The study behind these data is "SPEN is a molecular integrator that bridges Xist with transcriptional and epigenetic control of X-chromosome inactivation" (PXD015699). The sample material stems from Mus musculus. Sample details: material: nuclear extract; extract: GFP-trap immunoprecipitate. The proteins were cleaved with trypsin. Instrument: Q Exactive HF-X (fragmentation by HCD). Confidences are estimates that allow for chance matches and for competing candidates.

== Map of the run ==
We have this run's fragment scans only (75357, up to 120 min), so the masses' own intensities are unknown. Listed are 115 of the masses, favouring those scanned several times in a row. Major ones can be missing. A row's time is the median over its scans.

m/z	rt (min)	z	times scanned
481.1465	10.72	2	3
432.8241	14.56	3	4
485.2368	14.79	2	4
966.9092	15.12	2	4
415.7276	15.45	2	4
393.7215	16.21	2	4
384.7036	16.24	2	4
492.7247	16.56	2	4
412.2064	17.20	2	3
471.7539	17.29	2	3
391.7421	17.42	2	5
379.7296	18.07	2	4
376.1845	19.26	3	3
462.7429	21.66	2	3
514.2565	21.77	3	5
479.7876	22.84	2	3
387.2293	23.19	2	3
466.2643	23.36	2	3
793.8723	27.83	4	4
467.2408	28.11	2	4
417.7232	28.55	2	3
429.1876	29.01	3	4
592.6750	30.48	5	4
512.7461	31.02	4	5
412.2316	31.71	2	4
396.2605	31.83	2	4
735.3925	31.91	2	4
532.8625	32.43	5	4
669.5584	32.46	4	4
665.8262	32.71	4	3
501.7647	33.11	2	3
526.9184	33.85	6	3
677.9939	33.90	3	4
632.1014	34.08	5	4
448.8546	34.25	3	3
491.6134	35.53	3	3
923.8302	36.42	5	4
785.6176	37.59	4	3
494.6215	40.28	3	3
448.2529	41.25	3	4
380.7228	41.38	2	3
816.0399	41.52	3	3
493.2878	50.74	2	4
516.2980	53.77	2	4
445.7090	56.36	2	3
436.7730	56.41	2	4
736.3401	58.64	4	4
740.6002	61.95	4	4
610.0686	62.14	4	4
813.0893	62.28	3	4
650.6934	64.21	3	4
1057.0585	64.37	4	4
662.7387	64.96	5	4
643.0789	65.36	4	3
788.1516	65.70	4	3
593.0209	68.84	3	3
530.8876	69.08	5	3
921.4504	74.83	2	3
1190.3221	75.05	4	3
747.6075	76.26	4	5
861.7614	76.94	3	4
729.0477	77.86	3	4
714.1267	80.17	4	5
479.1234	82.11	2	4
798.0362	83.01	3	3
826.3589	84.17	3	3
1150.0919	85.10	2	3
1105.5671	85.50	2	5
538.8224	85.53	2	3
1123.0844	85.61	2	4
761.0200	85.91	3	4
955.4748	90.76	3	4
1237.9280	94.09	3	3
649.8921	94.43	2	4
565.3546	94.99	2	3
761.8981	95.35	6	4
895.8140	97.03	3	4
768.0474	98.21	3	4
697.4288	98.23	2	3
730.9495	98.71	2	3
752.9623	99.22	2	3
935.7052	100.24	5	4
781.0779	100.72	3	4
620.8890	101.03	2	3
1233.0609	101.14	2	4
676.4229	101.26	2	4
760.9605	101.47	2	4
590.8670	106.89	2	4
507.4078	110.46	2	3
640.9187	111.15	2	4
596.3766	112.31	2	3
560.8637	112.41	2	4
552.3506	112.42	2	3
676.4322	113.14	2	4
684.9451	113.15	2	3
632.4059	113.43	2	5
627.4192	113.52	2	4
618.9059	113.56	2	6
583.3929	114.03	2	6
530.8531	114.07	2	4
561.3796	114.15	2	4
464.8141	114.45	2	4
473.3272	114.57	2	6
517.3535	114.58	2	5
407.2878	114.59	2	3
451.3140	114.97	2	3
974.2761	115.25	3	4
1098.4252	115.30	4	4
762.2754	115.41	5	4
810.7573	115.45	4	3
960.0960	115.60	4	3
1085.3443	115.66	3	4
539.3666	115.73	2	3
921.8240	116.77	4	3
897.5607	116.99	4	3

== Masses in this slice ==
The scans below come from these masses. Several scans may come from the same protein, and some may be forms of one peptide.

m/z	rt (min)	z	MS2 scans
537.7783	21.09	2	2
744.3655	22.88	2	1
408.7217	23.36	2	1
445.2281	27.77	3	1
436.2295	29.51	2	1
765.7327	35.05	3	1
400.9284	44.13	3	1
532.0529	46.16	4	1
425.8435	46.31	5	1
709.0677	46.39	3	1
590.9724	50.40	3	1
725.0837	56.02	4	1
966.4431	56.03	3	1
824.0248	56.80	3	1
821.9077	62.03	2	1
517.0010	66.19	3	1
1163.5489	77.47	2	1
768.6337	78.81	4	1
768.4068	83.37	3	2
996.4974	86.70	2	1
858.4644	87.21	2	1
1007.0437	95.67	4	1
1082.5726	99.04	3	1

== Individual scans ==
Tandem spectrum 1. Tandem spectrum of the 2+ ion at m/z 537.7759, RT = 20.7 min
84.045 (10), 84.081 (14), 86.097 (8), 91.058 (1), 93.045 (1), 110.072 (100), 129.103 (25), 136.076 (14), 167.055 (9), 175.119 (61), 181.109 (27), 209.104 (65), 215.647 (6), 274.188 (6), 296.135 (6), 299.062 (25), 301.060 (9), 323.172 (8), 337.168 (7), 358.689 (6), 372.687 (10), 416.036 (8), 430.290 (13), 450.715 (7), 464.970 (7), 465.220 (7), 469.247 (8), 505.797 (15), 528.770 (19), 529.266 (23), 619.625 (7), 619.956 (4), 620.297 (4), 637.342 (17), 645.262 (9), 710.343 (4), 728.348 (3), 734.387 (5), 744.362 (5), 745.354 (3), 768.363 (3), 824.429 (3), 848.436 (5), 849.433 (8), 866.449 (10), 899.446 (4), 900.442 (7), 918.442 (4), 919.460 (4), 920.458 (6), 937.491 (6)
Ranking:
1) HASFSDVRR	0.98
Annotated peaks: 110.072 (immonium H); 175.119 (y1); 181.109 (a2); 209.104 (b2); 296.135 (b3); 430.290 (y3); 450.715 (b8++); 469.247 (y8++); 528.770 (p-H2O++); 529.266 (p-NH3++); 645.262 (b6); 848.436 (y7-H2O); 849.433 (y7-NH3); 866.449 (y7); 900.442 (b8); 920.458 (y8-NH3); 937.491 (y8)

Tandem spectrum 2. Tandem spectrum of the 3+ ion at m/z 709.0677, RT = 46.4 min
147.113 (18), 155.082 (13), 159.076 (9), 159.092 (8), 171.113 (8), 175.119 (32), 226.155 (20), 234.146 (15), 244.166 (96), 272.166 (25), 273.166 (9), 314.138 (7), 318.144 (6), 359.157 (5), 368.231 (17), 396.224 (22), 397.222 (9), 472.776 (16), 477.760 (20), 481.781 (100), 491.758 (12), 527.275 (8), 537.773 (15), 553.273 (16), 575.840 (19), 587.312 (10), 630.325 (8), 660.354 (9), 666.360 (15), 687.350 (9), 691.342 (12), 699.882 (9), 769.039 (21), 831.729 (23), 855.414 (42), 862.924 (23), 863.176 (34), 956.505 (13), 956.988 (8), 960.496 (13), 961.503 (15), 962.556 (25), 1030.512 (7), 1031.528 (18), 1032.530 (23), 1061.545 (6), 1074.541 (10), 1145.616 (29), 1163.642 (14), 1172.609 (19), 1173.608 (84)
Ranking:
1) LSSHQLVAVLDPPRAGLHSK	0.90
Annotated peaks: 147.113 (y1); 234.146 (y2); 472.776 (y9-H2O++); 481.781 (y9++); 553.273 (b5); 666.360 (b6); 962.556 (y9); 1163.642 (b11)

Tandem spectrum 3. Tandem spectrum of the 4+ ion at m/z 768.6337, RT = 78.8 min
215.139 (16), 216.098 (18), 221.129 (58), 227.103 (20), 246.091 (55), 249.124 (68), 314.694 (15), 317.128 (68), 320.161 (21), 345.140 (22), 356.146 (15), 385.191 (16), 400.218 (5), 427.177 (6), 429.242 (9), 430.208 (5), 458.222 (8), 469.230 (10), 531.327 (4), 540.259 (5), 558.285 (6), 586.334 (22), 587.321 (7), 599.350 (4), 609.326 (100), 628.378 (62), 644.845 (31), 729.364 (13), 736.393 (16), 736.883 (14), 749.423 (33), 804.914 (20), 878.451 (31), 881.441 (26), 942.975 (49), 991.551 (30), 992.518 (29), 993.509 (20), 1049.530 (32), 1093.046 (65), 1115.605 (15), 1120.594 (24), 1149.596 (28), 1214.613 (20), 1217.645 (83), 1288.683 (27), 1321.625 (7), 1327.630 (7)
Ranking:
1) MNALTNELSNVEFHCGRAEDLVPGLVSR	0.90
Annotated peaks: 246.091 (b2); 314.694 (y6++); 317.128 (b3); 345.140 (internal-TNE); 400.218 (internal-NALT); 430.208 (b4); 458.222 (internal-LTNE); 531.327 (y5); 628.378 (y6); 736.393 (y14++); 804.914 (y15++); 878.451 (y16++); 881.441 (y24+++); 942.975 (y17++); 992.518 (y18++); 1049.530 (y19++); 1093.046 (y20++); 1149.596 (y21++)
Probably co-isolated: TFAPEEISAMVLTK [z=2] - 249.124 (b2); 320.161 (b3); 749.423 (y7); 991.551 (y9); 1120.594 (y10); 1217.645 (y11); 1288.683 (y12)

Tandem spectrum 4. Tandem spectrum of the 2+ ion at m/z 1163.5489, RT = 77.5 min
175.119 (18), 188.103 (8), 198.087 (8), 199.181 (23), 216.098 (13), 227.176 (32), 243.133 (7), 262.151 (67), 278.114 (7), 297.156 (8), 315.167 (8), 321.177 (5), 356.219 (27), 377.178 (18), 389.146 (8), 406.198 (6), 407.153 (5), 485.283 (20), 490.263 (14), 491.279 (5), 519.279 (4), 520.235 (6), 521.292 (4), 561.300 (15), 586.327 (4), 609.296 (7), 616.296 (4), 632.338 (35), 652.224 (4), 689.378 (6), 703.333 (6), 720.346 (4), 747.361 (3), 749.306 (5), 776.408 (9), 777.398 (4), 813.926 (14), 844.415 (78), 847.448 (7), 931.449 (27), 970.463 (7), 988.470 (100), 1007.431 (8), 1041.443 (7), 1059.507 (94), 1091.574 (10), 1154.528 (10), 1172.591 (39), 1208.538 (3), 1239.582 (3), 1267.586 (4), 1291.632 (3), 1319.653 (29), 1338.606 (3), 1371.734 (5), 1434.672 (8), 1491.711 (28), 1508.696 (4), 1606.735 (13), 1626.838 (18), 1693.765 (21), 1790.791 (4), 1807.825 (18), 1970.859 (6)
Ranking:
1) ILEYNSDGDFLAGSPDAALDSR	0.99
Annotated peaks: 175.119 (y1); 198.087 (internal-AGS-H2O); 199.181 (a2); 216.098 (internal-AGS); 227.176 (b2); 243.133 (internal-LE); 262.151 (y2); 278.114 (internal-YN); 356.219 (b3); 377.178 (y3); 389.146 (internal-EYN-H2O); 406.198 (internal-LEY); 407.153 (internal-EYN); 490.263 (y4); 519.279 (b4); 561.300 (y5); 616.296 (b5-NH3); 632.338 (y6); 703.333 (b6-NH3); 747.361 (y7); 844.415 (y8); 931.449 (y9); 970.463 (y10-H2O); 988.470 (y10); 1007.431 (b9); 1059.507 (y11); 1154.528 (p-H2O++); 1172.591 (y12); 1239.582 (a11); 1267.586 (b11); 1319.653 (y13); 1434.672 (y14); 1491.711 (y15); 1606.735 (y16); 1693.765 (y17); 1790.791 (y18-NH3); 1807.825 (y18); 1970.859 (y19)

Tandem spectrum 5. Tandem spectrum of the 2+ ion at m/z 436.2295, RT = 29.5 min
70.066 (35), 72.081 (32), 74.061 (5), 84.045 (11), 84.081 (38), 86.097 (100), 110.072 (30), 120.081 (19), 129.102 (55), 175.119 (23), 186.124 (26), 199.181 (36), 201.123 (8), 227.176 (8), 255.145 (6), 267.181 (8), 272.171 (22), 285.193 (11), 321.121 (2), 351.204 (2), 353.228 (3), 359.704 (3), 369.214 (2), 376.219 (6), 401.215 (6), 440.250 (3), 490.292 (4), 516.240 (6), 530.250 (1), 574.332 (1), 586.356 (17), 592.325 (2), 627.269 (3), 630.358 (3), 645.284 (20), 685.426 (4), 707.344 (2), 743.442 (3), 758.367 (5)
Ranking:
1) LLEDEPR	0.99
Annotated peaks: 70.066 (immonium P); 84.045 (immonium E-H2O); 86.097 (immonium L/I); 175.119 (y1); 199.181 (a2); 227.176 (b2); 255.145 (y2-NH3); 272.171 (y2); 401.215 (y3); 516.240 (y4); 627.269 (y5-H2O); 645.284 (y5); 758.367 (y6)

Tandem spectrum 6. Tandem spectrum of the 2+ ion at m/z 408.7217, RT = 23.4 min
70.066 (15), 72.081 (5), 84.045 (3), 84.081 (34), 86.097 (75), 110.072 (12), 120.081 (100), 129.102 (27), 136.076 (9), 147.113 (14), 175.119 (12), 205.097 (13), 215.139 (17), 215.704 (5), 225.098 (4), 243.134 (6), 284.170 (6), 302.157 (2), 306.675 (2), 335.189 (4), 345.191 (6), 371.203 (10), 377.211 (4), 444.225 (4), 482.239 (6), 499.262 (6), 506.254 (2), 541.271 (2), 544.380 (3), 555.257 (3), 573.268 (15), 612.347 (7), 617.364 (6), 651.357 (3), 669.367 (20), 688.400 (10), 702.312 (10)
Ranking:
1) FGLQSHK	0.99
Annotated peaks: 84.045 (immonium Q-NH3); 84.081 (immonium K-NH3); 86.097 (immonium L/I); 110.072 (immonium H); 120.081 (immonium F); 129.102 (y1-H2O); 147.113 (y1); 205.097 (b2); 225.098 (internal-SH); 284.170 (y2); 306.675 (y5++); 335.189 (y6++); 371.203 (y3); 482.239 (y4-NH3); 499.262 (y4); 612.347 (y5); 651.357 (y6-H2O); 669.367 (y6)

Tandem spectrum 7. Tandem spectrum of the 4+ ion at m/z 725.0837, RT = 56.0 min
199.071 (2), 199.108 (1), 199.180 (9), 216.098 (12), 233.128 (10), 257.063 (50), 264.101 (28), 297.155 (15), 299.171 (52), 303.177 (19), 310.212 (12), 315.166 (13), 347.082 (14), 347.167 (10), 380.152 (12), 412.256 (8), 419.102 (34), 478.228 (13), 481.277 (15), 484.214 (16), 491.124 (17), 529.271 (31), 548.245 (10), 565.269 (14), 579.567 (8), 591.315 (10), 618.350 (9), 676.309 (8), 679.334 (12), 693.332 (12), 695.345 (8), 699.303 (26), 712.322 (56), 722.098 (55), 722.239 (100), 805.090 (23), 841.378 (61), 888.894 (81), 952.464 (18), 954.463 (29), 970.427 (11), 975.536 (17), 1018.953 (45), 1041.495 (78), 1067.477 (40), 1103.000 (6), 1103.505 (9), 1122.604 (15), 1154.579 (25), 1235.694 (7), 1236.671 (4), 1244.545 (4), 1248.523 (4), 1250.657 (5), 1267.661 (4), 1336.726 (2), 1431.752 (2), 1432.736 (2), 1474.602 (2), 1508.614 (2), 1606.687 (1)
Ranking:
1) QGPGGPAQAPPYPGMNRTDDMMVPEQR	0.90
Annotated peaks: 297.155 (internal-PAQ); 303.177 (y2); 380.152 (b5-NH3); 529.271 (y4); 548.245 (b7-NH3); 565.269 (b7); 676.309 (b8-NH3); 693.332 (b8); 888.894 (y15++); 970.427 (y16++); 1018.953 (y17++); 1067.477 (y18++); 1103.000 (y19++); 1103.505 (y19++ iso1)

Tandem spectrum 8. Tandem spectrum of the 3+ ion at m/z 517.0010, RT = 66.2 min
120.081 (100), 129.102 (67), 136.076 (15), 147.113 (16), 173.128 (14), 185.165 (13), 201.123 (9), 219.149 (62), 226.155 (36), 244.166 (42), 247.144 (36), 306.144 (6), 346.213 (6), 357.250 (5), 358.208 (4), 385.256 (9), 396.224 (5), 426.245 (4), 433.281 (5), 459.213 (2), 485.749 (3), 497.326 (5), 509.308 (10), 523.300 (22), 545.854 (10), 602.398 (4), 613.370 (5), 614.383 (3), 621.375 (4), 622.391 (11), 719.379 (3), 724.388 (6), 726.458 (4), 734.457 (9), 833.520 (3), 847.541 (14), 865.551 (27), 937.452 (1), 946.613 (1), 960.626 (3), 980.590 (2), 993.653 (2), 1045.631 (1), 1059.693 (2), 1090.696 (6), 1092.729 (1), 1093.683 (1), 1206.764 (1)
Ranking:
1) VFVLPKPAQVIIPK	0.99
Annotated peaks: 120.081 (immonium F); 129.102 (y1-H2O); 147.113 (y1); 219.149 (a2); 226.155 (y2-H2O); 244.166 (y2); 247.144 (b2); 346.213 (b3); 357.250 (y3); 396.224 (internal-PAQV); 433.281 (y8++); 497.326 (y9++); 509.308 (internal-PAQVI); 545.854 (y10++); 602.398 (y11++); 621.375 (internal-PKPAQV); 622.391 (internal-PAQVII); 865.551 (y8); 980.590 (b9); 993.653 (y9); 1090.696 (y10)

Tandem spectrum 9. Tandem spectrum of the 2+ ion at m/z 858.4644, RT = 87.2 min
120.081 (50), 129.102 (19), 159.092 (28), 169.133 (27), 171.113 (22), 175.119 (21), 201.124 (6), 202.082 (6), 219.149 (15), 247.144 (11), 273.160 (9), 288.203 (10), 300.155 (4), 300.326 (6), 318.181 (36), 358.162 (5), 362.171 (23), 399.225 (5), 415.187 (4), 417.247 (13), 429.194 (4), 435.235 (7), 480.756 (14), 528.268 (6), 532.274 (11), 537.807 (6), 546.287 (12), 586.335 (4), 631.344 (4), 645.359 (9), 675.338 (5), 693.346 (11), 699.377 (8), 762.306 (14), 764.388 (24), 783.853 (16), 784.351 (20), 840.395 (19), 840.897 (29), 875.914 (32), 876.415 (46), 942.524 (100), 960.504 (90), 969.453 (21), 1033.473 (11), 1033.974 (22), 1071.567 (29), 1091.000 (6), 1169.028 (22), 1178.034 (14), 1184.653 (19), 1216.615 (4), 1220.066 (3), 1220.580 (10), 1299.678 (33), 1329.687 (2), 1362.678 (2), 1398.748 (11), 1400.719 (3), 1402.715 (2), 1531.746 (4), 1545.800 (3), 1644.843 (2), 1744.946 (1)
Ranking:
1) AVFVDLEPTVIDEIR	0.99
Annotated peaks: 120.081 (immonium F); 171.113 (b2); 175.119 (y1); 288.203 (y2); 318.181 (b3); 358.162 (internal-DLE); 362.171 (internal-FVD); 417.247 (b4); 532.274 (b5); 645.359 (b6); 942.524 (y8); 1071.567 (b10); 1184.653 (b11); 1299.678 (b12); 1398.748 (y12); 1545.800 (y13)
Probably co-isolated: LRETQAINSSLSTLGLVIMALSNKESHVPYR [z=4] - 435.235 (y3); 699.377 (b6); 1329.687 (y11); 1400.719 (y12); 1644.843 (y14)

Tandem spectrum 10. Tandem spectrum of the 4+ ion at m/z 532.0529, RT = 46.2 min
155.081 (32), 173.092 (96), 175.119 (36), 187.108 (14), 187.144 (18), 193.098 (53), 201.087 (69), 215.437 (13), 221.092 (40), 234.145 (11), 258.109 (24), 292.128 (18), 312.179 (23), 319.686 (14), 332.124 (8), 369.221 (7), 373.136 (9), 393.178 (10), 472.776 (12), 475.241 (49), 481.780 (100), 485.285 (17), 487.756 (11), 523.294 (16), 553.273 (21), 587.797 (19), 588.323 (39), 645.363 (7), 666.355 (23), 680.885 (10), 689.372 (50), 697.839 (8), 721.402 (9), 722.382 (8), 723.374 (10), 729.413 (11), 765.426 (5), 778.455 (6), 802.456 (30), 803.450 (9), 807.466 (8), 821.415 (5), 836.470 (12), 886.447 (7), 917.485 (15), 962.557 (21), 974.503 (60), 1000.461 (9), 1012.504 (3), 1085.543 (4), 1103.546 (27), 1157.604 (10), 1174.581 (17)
The same neutral mass as scan 2, at another charge and at about the same time. Recurring here: scan 2's b5, b6, y2, y9 and y9++.
Ranking:
1) LSSHQLVAVLDPPRAGLHSK	0.90
Annotated peaks: 234.145 (y2); 472.776 (y9-H2O++); 481.780 (y9++); 523.294 (y5-H2O); 553.273 (b5); 645.363 (y12++); 666.355 (b6); 680.885 (y13++); 765.426 (b7); 778.455 (y15-NH3++); 836.470 (b8); 962.557 (y9)

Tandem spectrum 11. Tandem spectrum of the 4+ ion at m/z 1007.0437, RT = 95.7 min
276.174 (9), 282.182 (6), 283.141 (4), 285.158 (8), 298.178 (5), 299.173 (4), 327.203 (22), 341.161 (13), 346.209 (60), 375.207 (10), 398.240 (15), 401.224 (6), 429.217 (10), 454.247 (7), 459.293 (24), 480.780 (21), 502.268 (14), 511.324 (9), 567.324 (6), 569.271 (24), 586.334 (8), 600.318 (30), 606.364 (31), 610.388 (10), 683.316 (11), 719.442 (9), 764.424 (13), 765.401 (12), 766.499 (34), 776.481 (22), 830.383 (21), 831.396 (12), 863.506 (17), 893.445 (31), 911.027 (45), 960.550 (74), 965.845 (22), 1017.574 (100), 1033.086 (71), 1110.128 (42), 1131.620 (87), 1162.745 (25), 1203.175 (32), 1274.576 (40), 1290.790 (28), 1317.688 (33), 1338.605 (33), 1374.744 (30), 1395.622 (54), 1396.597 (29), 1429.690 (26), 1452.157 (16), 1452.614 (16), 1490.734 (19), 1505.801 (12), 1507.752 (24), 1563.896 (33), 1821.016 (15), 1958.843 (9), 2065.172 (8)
Ranking:
1) LNVAIVRPSIVGASWKEPFPGWIDNFNGPSGLFIAAGK	0.99
Annotated peaks: 285.158 (internal-NVA); 298.178 (internal-PSI); 327.203 (b3); 341.161 (internal-PGW); 346.209 (y4); 398.240 (b4); 454.247 (internal-PGWI); 459.293 (y5); 480.780 (y10++); 502.268 (internal-KEPF); 511.324 (b5); 569.271 (internal-PGWID); 606.364 (y6); 610.388 (b6); 683.316 (internal-PGWIDN); 719.442 (y7); 766.499 (b7); 776.481 (y8); 863.506 (y9); 911.027 (b17++); 960.550 (y10); 1017.574 (y11); 1033.086 (b19++); 1110.128 (b21++); 1131.620 (y12); 1162.745 (b11); 1203.175 (b22++); 1290.790 (b13); 1490.734 (y15-NH3); 1507.752 (y15); 1563.896 (b15); 1821.016 (b17); 2065.172 (b19)

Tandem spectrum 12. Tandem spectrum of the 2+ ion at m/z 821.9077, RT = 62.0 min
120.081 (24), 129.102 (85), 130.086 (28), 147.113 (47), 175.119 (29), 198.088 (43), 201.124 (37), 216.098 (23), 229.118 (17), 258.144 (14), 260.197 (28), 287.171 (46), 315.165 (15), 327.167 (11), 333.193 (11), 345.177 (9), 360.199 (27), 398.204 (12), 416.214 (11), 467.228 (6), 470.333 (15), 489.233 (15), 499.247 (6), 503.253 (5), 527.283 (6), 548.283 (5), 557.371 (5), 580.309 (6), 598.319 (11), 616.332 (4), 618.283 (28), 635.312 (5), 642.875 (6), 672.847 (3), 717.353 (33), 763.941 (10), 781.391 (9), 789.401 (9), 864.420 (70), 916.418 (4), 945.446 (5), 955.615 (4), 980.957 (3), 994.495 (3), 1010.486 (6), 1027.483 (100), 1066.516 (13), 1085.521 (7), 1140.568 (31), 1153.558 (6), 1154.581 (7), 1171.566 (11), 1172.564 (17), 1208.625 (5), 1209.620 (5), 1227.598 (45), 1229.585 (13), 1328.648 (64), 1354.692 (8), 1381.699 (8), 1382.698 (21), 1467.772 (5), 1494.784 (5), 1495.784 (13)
Ranking:
1) ASGVTSLYFVEEGQR	0.99
Annotated peaks: 120.081 (immonium F); 175.119 (y1); 198.088 (b3-H2O); 201.124 (internal-VT); 216.098 (b3); 258.144 (internal-GVT); 287.171 (a4); 315.165 (b4); 345.177 (internal-SGVT); 360.199 (y3); 398.204 (b5-H2O); 416.214 (b5); 598.319 (b7-H2O); 616.332 (b7); 618.283 (y5); 717.353 (y6); 864.420 (y7); 1027.483 (y8); 1140.568 (y9); 1154.581 (b11); 1227.598 (y10); 1328.648 (y11)
Probably co-isolated: DLEEAEGRLASPLLK [z=2] - 147.113 (y1); 229.118 (b2); 260.197 (y2); 470.333 (y4); 1171.566 (b11); 1381.699 (b13); 1494.784 (b14)

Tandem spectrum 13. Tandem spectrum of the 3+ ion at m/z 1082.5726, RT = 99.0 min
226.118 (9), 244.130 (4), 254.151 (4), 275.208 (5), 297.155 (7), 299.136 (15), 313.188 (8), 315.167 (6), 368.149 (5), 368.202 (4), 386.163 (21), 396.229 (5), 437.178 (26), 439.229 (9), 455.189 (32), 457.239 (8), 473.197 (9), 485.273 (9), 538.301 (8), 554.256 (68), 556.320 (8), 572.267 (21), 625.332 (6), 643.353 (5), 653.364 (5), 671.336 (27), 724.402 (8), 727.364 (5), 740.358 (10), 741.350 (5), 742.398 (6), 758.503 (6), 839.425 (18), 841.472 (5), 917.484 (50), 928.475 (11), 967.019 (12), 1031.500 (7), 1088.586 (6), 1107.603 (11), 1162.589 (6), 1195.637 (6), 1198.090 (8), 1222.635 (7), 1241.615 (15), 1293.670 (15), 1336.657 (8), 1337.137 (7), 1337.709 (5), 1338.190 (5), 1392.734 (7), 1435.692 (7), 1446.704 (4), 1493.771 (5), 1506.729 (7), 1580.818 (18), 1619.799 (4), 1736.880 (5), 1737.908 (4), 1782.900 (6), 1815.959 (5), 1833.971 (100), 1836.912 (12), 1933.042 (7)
Ranking:
1) (+42.01)-AANSSVVSVAAAATAVPGVSTVADFSDLQEIKK	0.99
Annotated peaks: 226.118 (internal-AAT-H2O); 244.130 (internal-AAT); 254.151 (internal-VPG); 275.208 (y2); 299.136 (b3); 313.188 (internal-VAAA); 315.167 (internal-AAAT); 386.163 (b4); 455.189 (b5-H2O); 473.197 (b5); 554.256 (b6-H2O); 572.267 (b6); 671.336 (b7); 740.358 (b8-H2O); 741.350 (b8-NH3); 839.425 (b9-H2O); 917.484 (y17++); 928.475 (b10); 967.019 (y18++); 1088.586 (y21++); 1107.603 (y9); 1222.635 (y10); 1293.670 (y11); 1337.709 (y27++); 1392.734 (y12); 1493.771 (y13); 1580.818 (y14); 1815.959 (y17-H2O); 1833.971 (y17); 1836.912 (b21-NH3); 1933.042 (y18)

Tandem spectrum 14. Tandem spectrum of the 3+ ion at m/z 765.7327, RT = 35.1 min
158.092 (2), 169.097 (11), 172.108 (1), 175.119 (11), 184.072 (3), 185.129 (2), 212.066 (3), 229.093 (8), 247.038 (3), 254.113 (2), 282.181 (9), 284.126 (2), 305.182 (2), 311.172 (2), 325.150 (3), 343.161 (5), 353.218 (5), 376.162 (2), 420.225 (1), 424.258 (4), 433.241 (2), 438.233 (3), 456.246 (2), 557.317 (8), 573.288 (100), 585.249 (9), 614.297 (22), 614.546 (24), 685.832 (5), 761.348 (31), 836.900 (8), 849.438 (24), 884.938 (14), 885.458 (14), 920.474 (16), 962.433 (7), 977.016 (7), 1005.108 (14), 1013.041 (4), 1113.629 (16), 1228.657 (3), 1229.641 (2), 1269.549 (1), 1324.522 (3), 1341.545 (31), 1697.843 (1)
Ranking:
1) SSPALAAPDASVDPKETPKQASK	0.90
Annotated peaks: 254.113 (b3-H2O); 282.181 (internal-PAL); 284.126 (internal-APD); 305.182 (y3); 325.150 (b4-H2O); 343.161 (b4); 353.218 (internal-PALA); 424.258 (internal-PALAA); 433.241 (y4); 438.233 (b5-H2O); 456.246 (b5); 557.317 (y10++); 585.249 (internal-PDASVD); 849.438 (y16++); 920.474 (y18++); 977.016 (y19++); 1113.629 (y10); 1228.657 (y11)

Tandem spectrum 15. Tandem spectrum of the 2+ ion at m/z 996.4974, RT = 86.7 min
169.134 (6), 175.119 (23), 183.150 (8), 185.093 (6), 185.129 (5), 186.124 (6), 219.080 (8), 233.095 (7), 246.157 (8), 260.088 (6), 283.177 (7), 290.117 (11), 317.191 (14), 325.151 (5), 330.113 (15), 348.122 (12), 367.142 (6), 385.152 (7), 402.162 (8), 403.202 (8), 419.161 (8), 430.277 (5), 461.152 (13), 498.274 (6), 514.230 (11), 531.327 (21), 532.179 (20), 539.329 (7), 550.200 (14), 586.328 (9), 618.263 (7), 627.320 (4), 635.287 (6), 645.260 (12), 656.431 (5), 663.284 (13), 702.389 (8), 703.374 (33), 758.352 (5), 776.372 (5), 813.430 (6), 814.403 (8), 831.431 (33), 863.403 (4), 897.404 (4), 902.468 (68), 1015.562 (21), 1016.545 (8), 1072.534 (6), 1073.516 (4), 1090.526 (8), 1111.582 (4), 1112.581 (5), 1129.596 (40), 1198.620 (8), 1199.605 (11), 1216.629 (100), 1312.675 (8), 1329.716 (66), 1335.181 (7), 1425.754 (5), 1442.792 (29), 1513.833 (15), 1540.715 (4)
Ranking:
1) EMSMALLSNLAQGDTLAAR	0.99
Annotated peaks: 175.119 (y1); 185.129 (internal-AL); 219.080 (internal-MS); 233.095 (a2); 246.157 (y2); 290.117 (internal-SMA); 317.191 (y3); 330.113 (b3-H2O); 348.122 (b3); 402.162 (internal-QGDT); 403.202 (internal-SMAL); 430.277 (y4); 461.152 (b4-H2O); 531.327 (y5); 550.200 (b5); 635.287 (a6); 663.284 (b6); 703.374 (y7); 758.352 (b7-H2O); 776.372 (b7); 814.403 (y8-NH3); 831.431 (y8); 863.403 (b8); 902.468 (y9); 1015.562 (y10); 1090.526 (b10); 1111.582 (y11-H2O); 1112.581 (y11-H2O iso1); 1129.596 (y11); 1198.620 (y12-H2O); 1199.605 (y12-NH3); 1216.629 (y12); 1312.675 (y13-NH3); 1329.716 (y13); 1442.792 (y14); 1513.833 (y15)

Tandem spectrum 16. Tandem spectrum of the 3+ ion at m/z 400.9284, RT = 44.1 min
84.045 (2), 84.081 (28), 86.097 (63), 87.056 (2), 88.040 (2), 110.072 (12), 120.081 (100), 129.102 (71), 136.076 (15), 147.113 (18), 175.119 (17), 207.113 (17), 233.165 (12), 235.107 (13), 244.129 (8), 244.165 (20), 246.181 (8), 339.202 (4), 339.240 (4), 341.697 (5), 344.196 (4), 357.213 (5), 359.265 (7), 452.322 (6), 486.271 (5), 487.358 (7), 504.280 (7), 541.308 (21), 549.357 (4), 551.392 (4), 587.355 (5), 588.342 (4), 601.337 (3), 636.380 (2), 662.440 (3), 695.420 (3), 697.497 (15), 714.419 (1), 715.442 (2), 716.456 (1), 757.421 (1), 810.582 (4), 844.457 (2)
Ranking:
1) FDKLPIKIVK	0.99
Annotated peaks: 84.081 (immonium K-NH3); 86.097 (immonium L/I); 88.040 (immonium D); 120.081 (immonium F); 129.102 (y1-H2O); 147.113 (y1); 235.107 (a2); 244.129 (b4-NH3++); 246.181 (y2); 339.240 (internal-KLP); 357.213 (internal-DKL); 359.265 (y3); 452.322 (internal-KLPI); 486.271 (b4-H2O); 487.358 (y4); 504.280 (b4); 551.392 (internal-PIKIV); 601.337 (b5); 697.497 (y6); 714.419 (b6); 810.582 (y7)

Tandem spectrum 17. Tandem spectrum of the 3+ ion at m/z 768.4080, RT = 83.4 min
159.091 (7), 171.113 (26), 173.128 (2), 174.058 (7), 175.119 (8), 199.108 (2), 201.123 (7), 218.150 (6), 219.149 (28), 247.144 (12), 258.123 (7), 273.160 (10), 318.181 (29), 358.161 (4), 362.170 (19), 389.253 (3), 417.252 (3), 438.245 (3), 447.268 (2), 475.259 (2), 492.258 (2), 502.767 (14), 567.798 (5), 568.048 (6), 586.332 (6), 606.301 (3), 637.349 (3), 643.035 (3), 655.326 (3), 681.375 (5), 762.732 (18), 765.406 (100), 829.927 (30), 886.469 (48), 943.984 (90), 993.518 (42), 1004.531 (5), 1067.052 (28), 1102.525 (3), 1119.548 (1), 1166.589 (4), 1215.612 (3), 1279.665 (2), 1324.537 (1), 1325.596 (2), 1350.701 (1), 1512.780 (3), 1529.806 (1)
Compared with scan 9, this peptide measures about 587.29 Da heavier. Shared peaks include that scan's b2, b3, b4 and y1. Shifted by that mass: that scan's y8 to 1529.806 (y13 here).
Ranking:
1) AVFVDLEPTVIDEIRNGPYR	0.99
Annotated peaks: 171.113 (b2); 173.128 (internal-TV-CO); 175.119 (y1); 199.108 (internal-PT); 201.123 (internal-TV); 219.149 (internal-VF-CO); 247.144 (internal-VF); 318.181 (b3); 358.161 (internal-DLE); 362.170 (internal-FVD); 389.253 (a4); 417.252 (b4); 438.245 (y7++); 492.258 (y4); 502.767 (y8++); 606.301 (y5); 655.326 (internal-PTVIDE); 762.732 (p-NH3+++); 765.406 (y13++); 829.927 (y14++); 886.469 (y15++); 943.984 (y16++); 993.518 (y17++); 1004.531 (y8); 1067.052 (y18++); 1102.525 (y9-NH3); 1119.548 (y9); 1215.612 (y10-NH3); 1512.780 (y13-NH3); 1529.806 (y13)

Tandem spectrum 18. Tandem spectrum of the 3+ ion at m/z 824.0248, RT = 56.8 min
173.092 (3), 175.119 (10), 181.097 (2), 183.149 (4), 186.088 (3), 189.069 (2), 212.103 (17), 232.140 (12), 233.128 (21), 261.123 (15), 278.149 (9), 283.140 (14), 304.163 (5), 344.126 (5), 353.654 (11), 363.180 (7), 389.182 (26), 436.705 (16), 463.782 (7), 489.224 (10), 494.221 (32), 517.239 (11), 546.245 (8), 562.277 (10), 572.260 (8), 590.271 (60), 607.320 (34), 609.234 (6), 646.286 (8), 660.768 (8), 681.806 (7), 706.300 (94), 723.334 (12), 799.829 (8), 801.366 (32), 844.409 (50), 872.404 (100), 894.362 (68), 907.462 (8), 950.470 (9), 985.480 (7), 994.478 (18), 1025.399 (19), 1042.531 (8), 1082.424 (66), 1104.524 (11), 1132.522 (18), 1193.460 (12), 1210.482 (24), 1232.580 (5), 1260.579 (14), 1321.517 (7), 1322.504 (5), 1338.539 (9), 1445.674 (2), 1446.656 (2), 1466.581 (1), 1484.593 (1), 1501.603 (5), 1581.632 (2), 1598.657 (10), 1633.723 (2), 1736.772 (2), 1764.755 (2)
Ranking:
1) RNSMTPNAPYQQGMGMPDMMGR	0.99
Annotated peaks: 175.119 (y1); 186.088 (internal-NA); 189.069 (internal-GM); 212.103 (internal-PN); 232.140 (y2); 233.128 (internal-PY-CO); 261.123 (internal-PY); 283.140 (internal-PNA); 344.126 (internal-MPD); 353.654 (y6++); 363.180 (y3); 389.182 (internal-PYQ); 436.705 (b8++); 489.224 (b4); 494.221 (y4); 517.239 (internal-PYQQ); 562.277 (a5); 572.260 (b5-H2O); 590.271 (b5); 660.768 (y12-H2O++); 706.300 (y6); 723.334 (b13++); 799.829 (y14++); 801.366 (b7); 844.409 (a8); 872.404 (b8); 894.362 (y8); 1025.399 (y9); 1082.424 (y10); 1104.524 (a10); 1132.522 (b10); 1193.460 (y11-NH3); 1210.482 (y11); 1232.580 (a11); 1260.579 (b11); 1321.517 (y12-NH3); 1338.539 (y12); 1501.603 (y13); 1581.632 (y14-NH3); 1598.657 (y14); 1633.723 (b15); 1736.772 (a16); 1764.755 (b16)

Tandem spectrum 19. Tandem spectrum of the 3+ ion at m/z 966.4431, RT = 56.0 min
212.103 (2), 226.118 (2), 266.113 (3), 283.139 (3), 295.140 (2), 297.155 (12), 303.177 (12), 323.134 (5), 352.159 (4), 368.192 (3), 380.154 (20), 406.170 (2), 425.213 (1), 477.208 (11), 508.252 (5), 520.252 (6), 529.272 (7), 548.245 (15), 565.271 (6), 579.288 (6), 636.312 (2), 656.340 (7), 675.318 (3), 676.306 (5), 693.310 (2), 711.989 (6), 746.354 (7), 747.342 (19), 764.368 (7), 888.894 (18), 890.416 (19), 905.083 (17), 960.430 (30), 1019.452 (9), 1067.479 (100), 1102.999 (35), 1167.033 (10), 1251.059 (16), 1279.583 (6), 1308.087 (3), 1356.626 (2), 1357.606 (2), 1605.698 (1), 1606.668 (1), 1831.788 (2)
The same neutral mass as scan 7, at another charge and at about the same time. The peaks in common include scan 7's b7, y2, y4, y15++, y18++ and y19++.
Ranking:
1) QGPGGPAQAPPYPGMNRTDDMMVPEQR	0.90
Annotated peaks: 212.103 (internal-GPG); 226.118 (internal-GPA); 266.113 (b3-NH3); 283.139 (b3); 297.155 (internal-PAQ); 303.177 (y2); 323.134 (b4-NH3); 368.192 (internal-PAQA); 380.154 (b5-NH3); 477.208 (b6-NH3); 508.252 (internal-PGGPAQ); 529.272 (y4); 548.245 (b7-NH3); 565.271 (b7); 675.318 (b8-H2O); 676.306 (b8-NH3); 746.354 (b9-H2O); 747.342 (b9-NH3); 764.368 (b9); 888.894 (y15++); 890.416 (y7); 960.430 (p-H2O+++); 1067.479 (y18++); 1102.999 (y19++); 1167.033 (y20++); 1251.059 (y22++); 1279.583 (y23++); 1308.087 (y24++); 1356.626 (y25++); 1605.698 (y13-NH3)

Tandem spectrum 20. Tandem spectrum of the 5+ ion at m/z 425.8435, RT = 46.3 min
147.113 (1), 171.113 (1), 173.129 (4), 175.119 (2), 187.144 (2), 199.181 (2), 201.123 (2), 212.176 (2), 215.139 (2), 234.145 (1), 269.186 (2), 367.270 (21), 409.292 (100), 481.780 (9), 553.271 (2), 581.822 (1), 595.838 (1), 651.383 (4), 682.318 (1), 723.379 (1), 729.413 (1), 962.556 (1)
The same neutral mass as scan 2, in a different charge state and at about the same time. The peaks in common include that scan's b5, y1, y2, y9 and y9++.
Ranking:
1) LSSHQLVAVLDPPRAGLHSK	0.90
Annotated peaks: 147.113 (y1); 173.129 (a2); 201.123 (b2); 234.145 (y2); 481.780 (y9++); 553.271 (b5); 595.838 (y11++); 962.556 (y9)

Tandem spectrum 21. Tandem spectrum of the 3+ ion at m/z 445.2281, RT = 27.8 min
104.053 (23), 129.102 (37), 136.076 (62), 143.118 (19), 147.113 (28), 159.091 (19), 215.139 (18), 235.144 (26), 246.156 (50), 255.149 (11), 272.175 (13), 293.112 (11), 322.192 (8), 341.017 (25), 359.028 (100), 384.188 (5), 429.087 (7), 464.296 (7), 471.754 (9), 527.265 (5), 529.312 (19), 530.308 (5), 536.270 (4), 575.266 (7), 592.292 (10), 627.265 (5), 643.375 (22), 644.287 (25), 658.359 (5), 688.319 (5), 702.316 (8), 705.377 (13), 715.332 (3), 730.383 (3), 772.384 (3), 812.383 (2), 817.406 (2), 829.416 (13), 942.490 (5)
Ranking:
1) VYELGNEPERK	0.99
Annotated peaks: 129.102 (y1-H2O); 136.076 (immonium Y); 147.113 (y1); 235.144 (a2); 471.754 (y8++); 527.265 (y9-H2O++); 529.312 (y4); 536.270 (y9++); 658.359 (y5); 772.384 (y6); 812.383 (y7-NH3); 829.416 (y7); 942.490 (y8)

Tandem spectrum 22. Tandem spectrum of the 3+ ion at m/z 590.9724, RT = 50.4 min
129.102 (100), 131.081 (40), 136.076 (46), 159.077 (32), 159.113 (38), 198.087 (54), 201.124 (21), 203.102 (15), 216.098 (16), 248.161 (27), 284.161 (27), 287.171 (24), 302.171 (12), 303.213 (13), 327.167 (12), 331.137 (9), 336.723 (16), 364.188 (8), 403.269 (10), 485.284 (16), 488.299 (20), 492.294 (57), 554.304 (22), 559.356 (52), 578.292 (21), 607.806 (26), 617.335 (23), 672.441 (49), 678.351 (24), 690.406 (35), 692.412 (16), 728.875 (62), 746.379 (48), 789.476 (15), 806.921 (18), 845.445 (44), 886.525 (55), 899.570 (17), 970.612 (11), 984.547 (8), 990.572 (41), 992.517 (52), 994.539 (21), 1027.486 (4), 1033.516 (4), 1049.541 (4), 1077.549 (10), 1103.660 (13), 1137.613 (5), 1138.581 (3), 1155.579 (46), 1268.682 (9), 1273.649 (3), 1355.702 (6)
Compared with scan 12, this peptide measures about 128.09 Da heavier. The peaks in common include scan 12's b3. Moved by the same mass: that scan's y1 to 303.213 (y2 here), y3 to 488.299 (y4 here), y5 to 746.379 (y6 here), y6 to 845.445 (y7 here), y7 to 992.517 (y8 here).
Ranking:
1) ASGVTSLYFVEEGQRK	0.99
Annotated peaks: 129.102 (y1-H2O); 131.081 (a2); 136.076 (immonium Y); 159.077 (b2); 198.087 (b3-H2O); 201.124 (internal-VT); 216.098 (b3); 284.161 (internal-TSL-H2O); 302.171 (internal-TSL); 303.213 (y2); 364.188 (internal-SLY); 488.299 (y4); 578.292 (y9++); 617.335 (y5); 678.351 (y11++); 728.875 (y12++); 746.379 (y6); 806.921 (y14++); 845.445 (y7); 992.517 (y8); 1155.579 (y9); 1268.682 (y10); 1355.702 (y11)

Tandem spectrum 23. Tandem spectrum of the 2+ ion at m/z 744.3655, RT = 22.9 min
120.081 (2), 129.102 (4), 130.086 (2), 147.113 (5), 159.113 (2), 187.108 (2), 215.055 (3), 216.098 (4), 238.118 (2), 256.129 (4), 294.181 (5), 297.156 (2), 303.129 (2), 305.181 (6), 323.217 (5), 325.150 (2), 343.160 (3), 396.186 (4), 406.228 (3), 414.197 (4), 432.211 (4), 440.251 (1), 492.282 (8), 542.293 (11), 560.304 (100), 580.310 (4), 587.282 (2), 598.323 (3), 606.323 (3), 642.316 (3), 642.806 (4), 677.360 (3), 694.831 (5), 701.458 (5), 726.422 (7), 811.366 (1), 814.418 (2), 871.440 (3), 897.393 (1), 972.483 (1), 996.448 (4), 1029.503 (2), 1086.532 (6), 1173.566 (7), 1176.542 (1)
Ranking:
1) VSQSGGTGHANPTFK	0.99
Annotated peaks: 120.081 (immonium F); 129.102 (y1-H2O); 130.086 (y1-NH3); 147.113 (y1); 159.113 (a2); 187.108 (b2); 216.098 (internal-GGT); 294.181 (y2); 297.156 (b3-H2O); 303.129 (internal-SQS); 492.282 (y4); 587.282 (y12++); 606.323 (y5); 642.316 (y13-H2O++); 642.806 (y13-NH3++); 677.360 (y6); 694.831 (y14++); 811.366 (b9); 814.418 (y7); 871.440 (y8); 972.483 (y9); 996.448 (b11); 1029.503 (y10); 1086.532 (y11); 1173.566 (y12); 1176.542 (b13-H2O)

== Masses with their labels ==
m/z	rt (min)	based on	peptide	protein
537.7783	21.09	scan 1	HASFSDVRR	Trmt2a
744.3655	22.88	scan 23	VSQSGGTGHANPTFK	Adam19
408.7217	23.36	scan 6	FGLQSHK	Trmt2a
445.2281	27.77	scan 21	VYELGNEPERK	Arid1b
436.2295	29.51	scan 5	LLEDEPR	Arid1b (or a close relative)
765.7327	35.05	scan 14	SSPALAAPDASVDPKETPKQASK	Arid1b
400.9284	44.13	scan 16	FDKLPIKIVK	Arid1b
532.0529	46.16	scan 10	LSSHQLVAVLDPPRAGLHSK	Trmt2a
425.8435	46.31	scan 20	LSSHQLVAVLDPPRAGLHSK	Trmt2a
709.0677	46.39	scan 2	LSSHQLVAVLDPPRAGLHSK	Trmt2a
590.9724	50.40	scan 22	ASGVTSLYFVEEGQRK	Trmt2a
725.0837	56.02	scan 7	QGPGGPAQAPPYPGMNRTDDMMVPEQR	Arid1b
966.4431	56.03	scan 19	QGPGGPAQAPPYPGMNRTDDMMVPEQR	Arid1b
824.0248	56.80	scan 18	RNSMTPNAPYQQGMGMPDMMGR	Arid1b
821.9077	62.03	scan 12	ASGVTSLYFVEEGQR	Trmt2a
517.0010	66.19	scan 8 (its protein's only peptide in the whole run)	VFVLPKPAQVIIPK	Zmym6 (rests on one peptide)
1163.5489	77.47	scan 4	ILEYNSDGDFLAGSPDAALDSR	Mex3a
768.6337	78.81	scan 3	MNALTNELSNVEFHCGRAEDLVPGLVSR	Trmt2a
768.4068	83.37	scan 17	AVFVDLEPTVIDEIRNGPYR	Tuba4a
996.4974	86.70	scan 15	EMSMALLSNLAQGDTLAAR	Arid1b
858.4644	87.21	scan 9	AVFVDLEPTVIDEIR	Tuba4a
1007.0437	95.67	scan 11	LNVAIVRPSIVGASWKEPFPGWIDNFNGPSGLFIAAGK	Far1
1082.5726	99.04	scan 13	(+42.01)-AANSSVVSVAAAATAVPGVSTVADFSDLQEIKK	Cdc23

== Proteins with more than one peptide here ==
- Scans 1, 2, 3, 6, 10, 12, 20 and 22: 6 peptides of tRNA (uracil-5-)-methyltransferase homolog A (Trmt2a, Q8BNV1). These scans cover residues 73-81, 86-92, 350-365 and 462-509 of its 613 residues.
- Scans 5, 7, 14, 15, 16, 18, 19 and 21: 7 peptides of AT-rich interactive domain-containing protein 1B (Arid1b, E9Q4N7). These scans cover residues 1117-1127, 1308-1329, 1536-1562, 1818-1850, 1975-1981 and 2186-2204 of its 2306 residues. 1 of the peptides could also come from a close relative.
- Scans 9 and 17: 2 peptides of Tubulin alpha-4A chain (Tuba4a, P68368). These scans cover residues 65-84 of its 448 residues.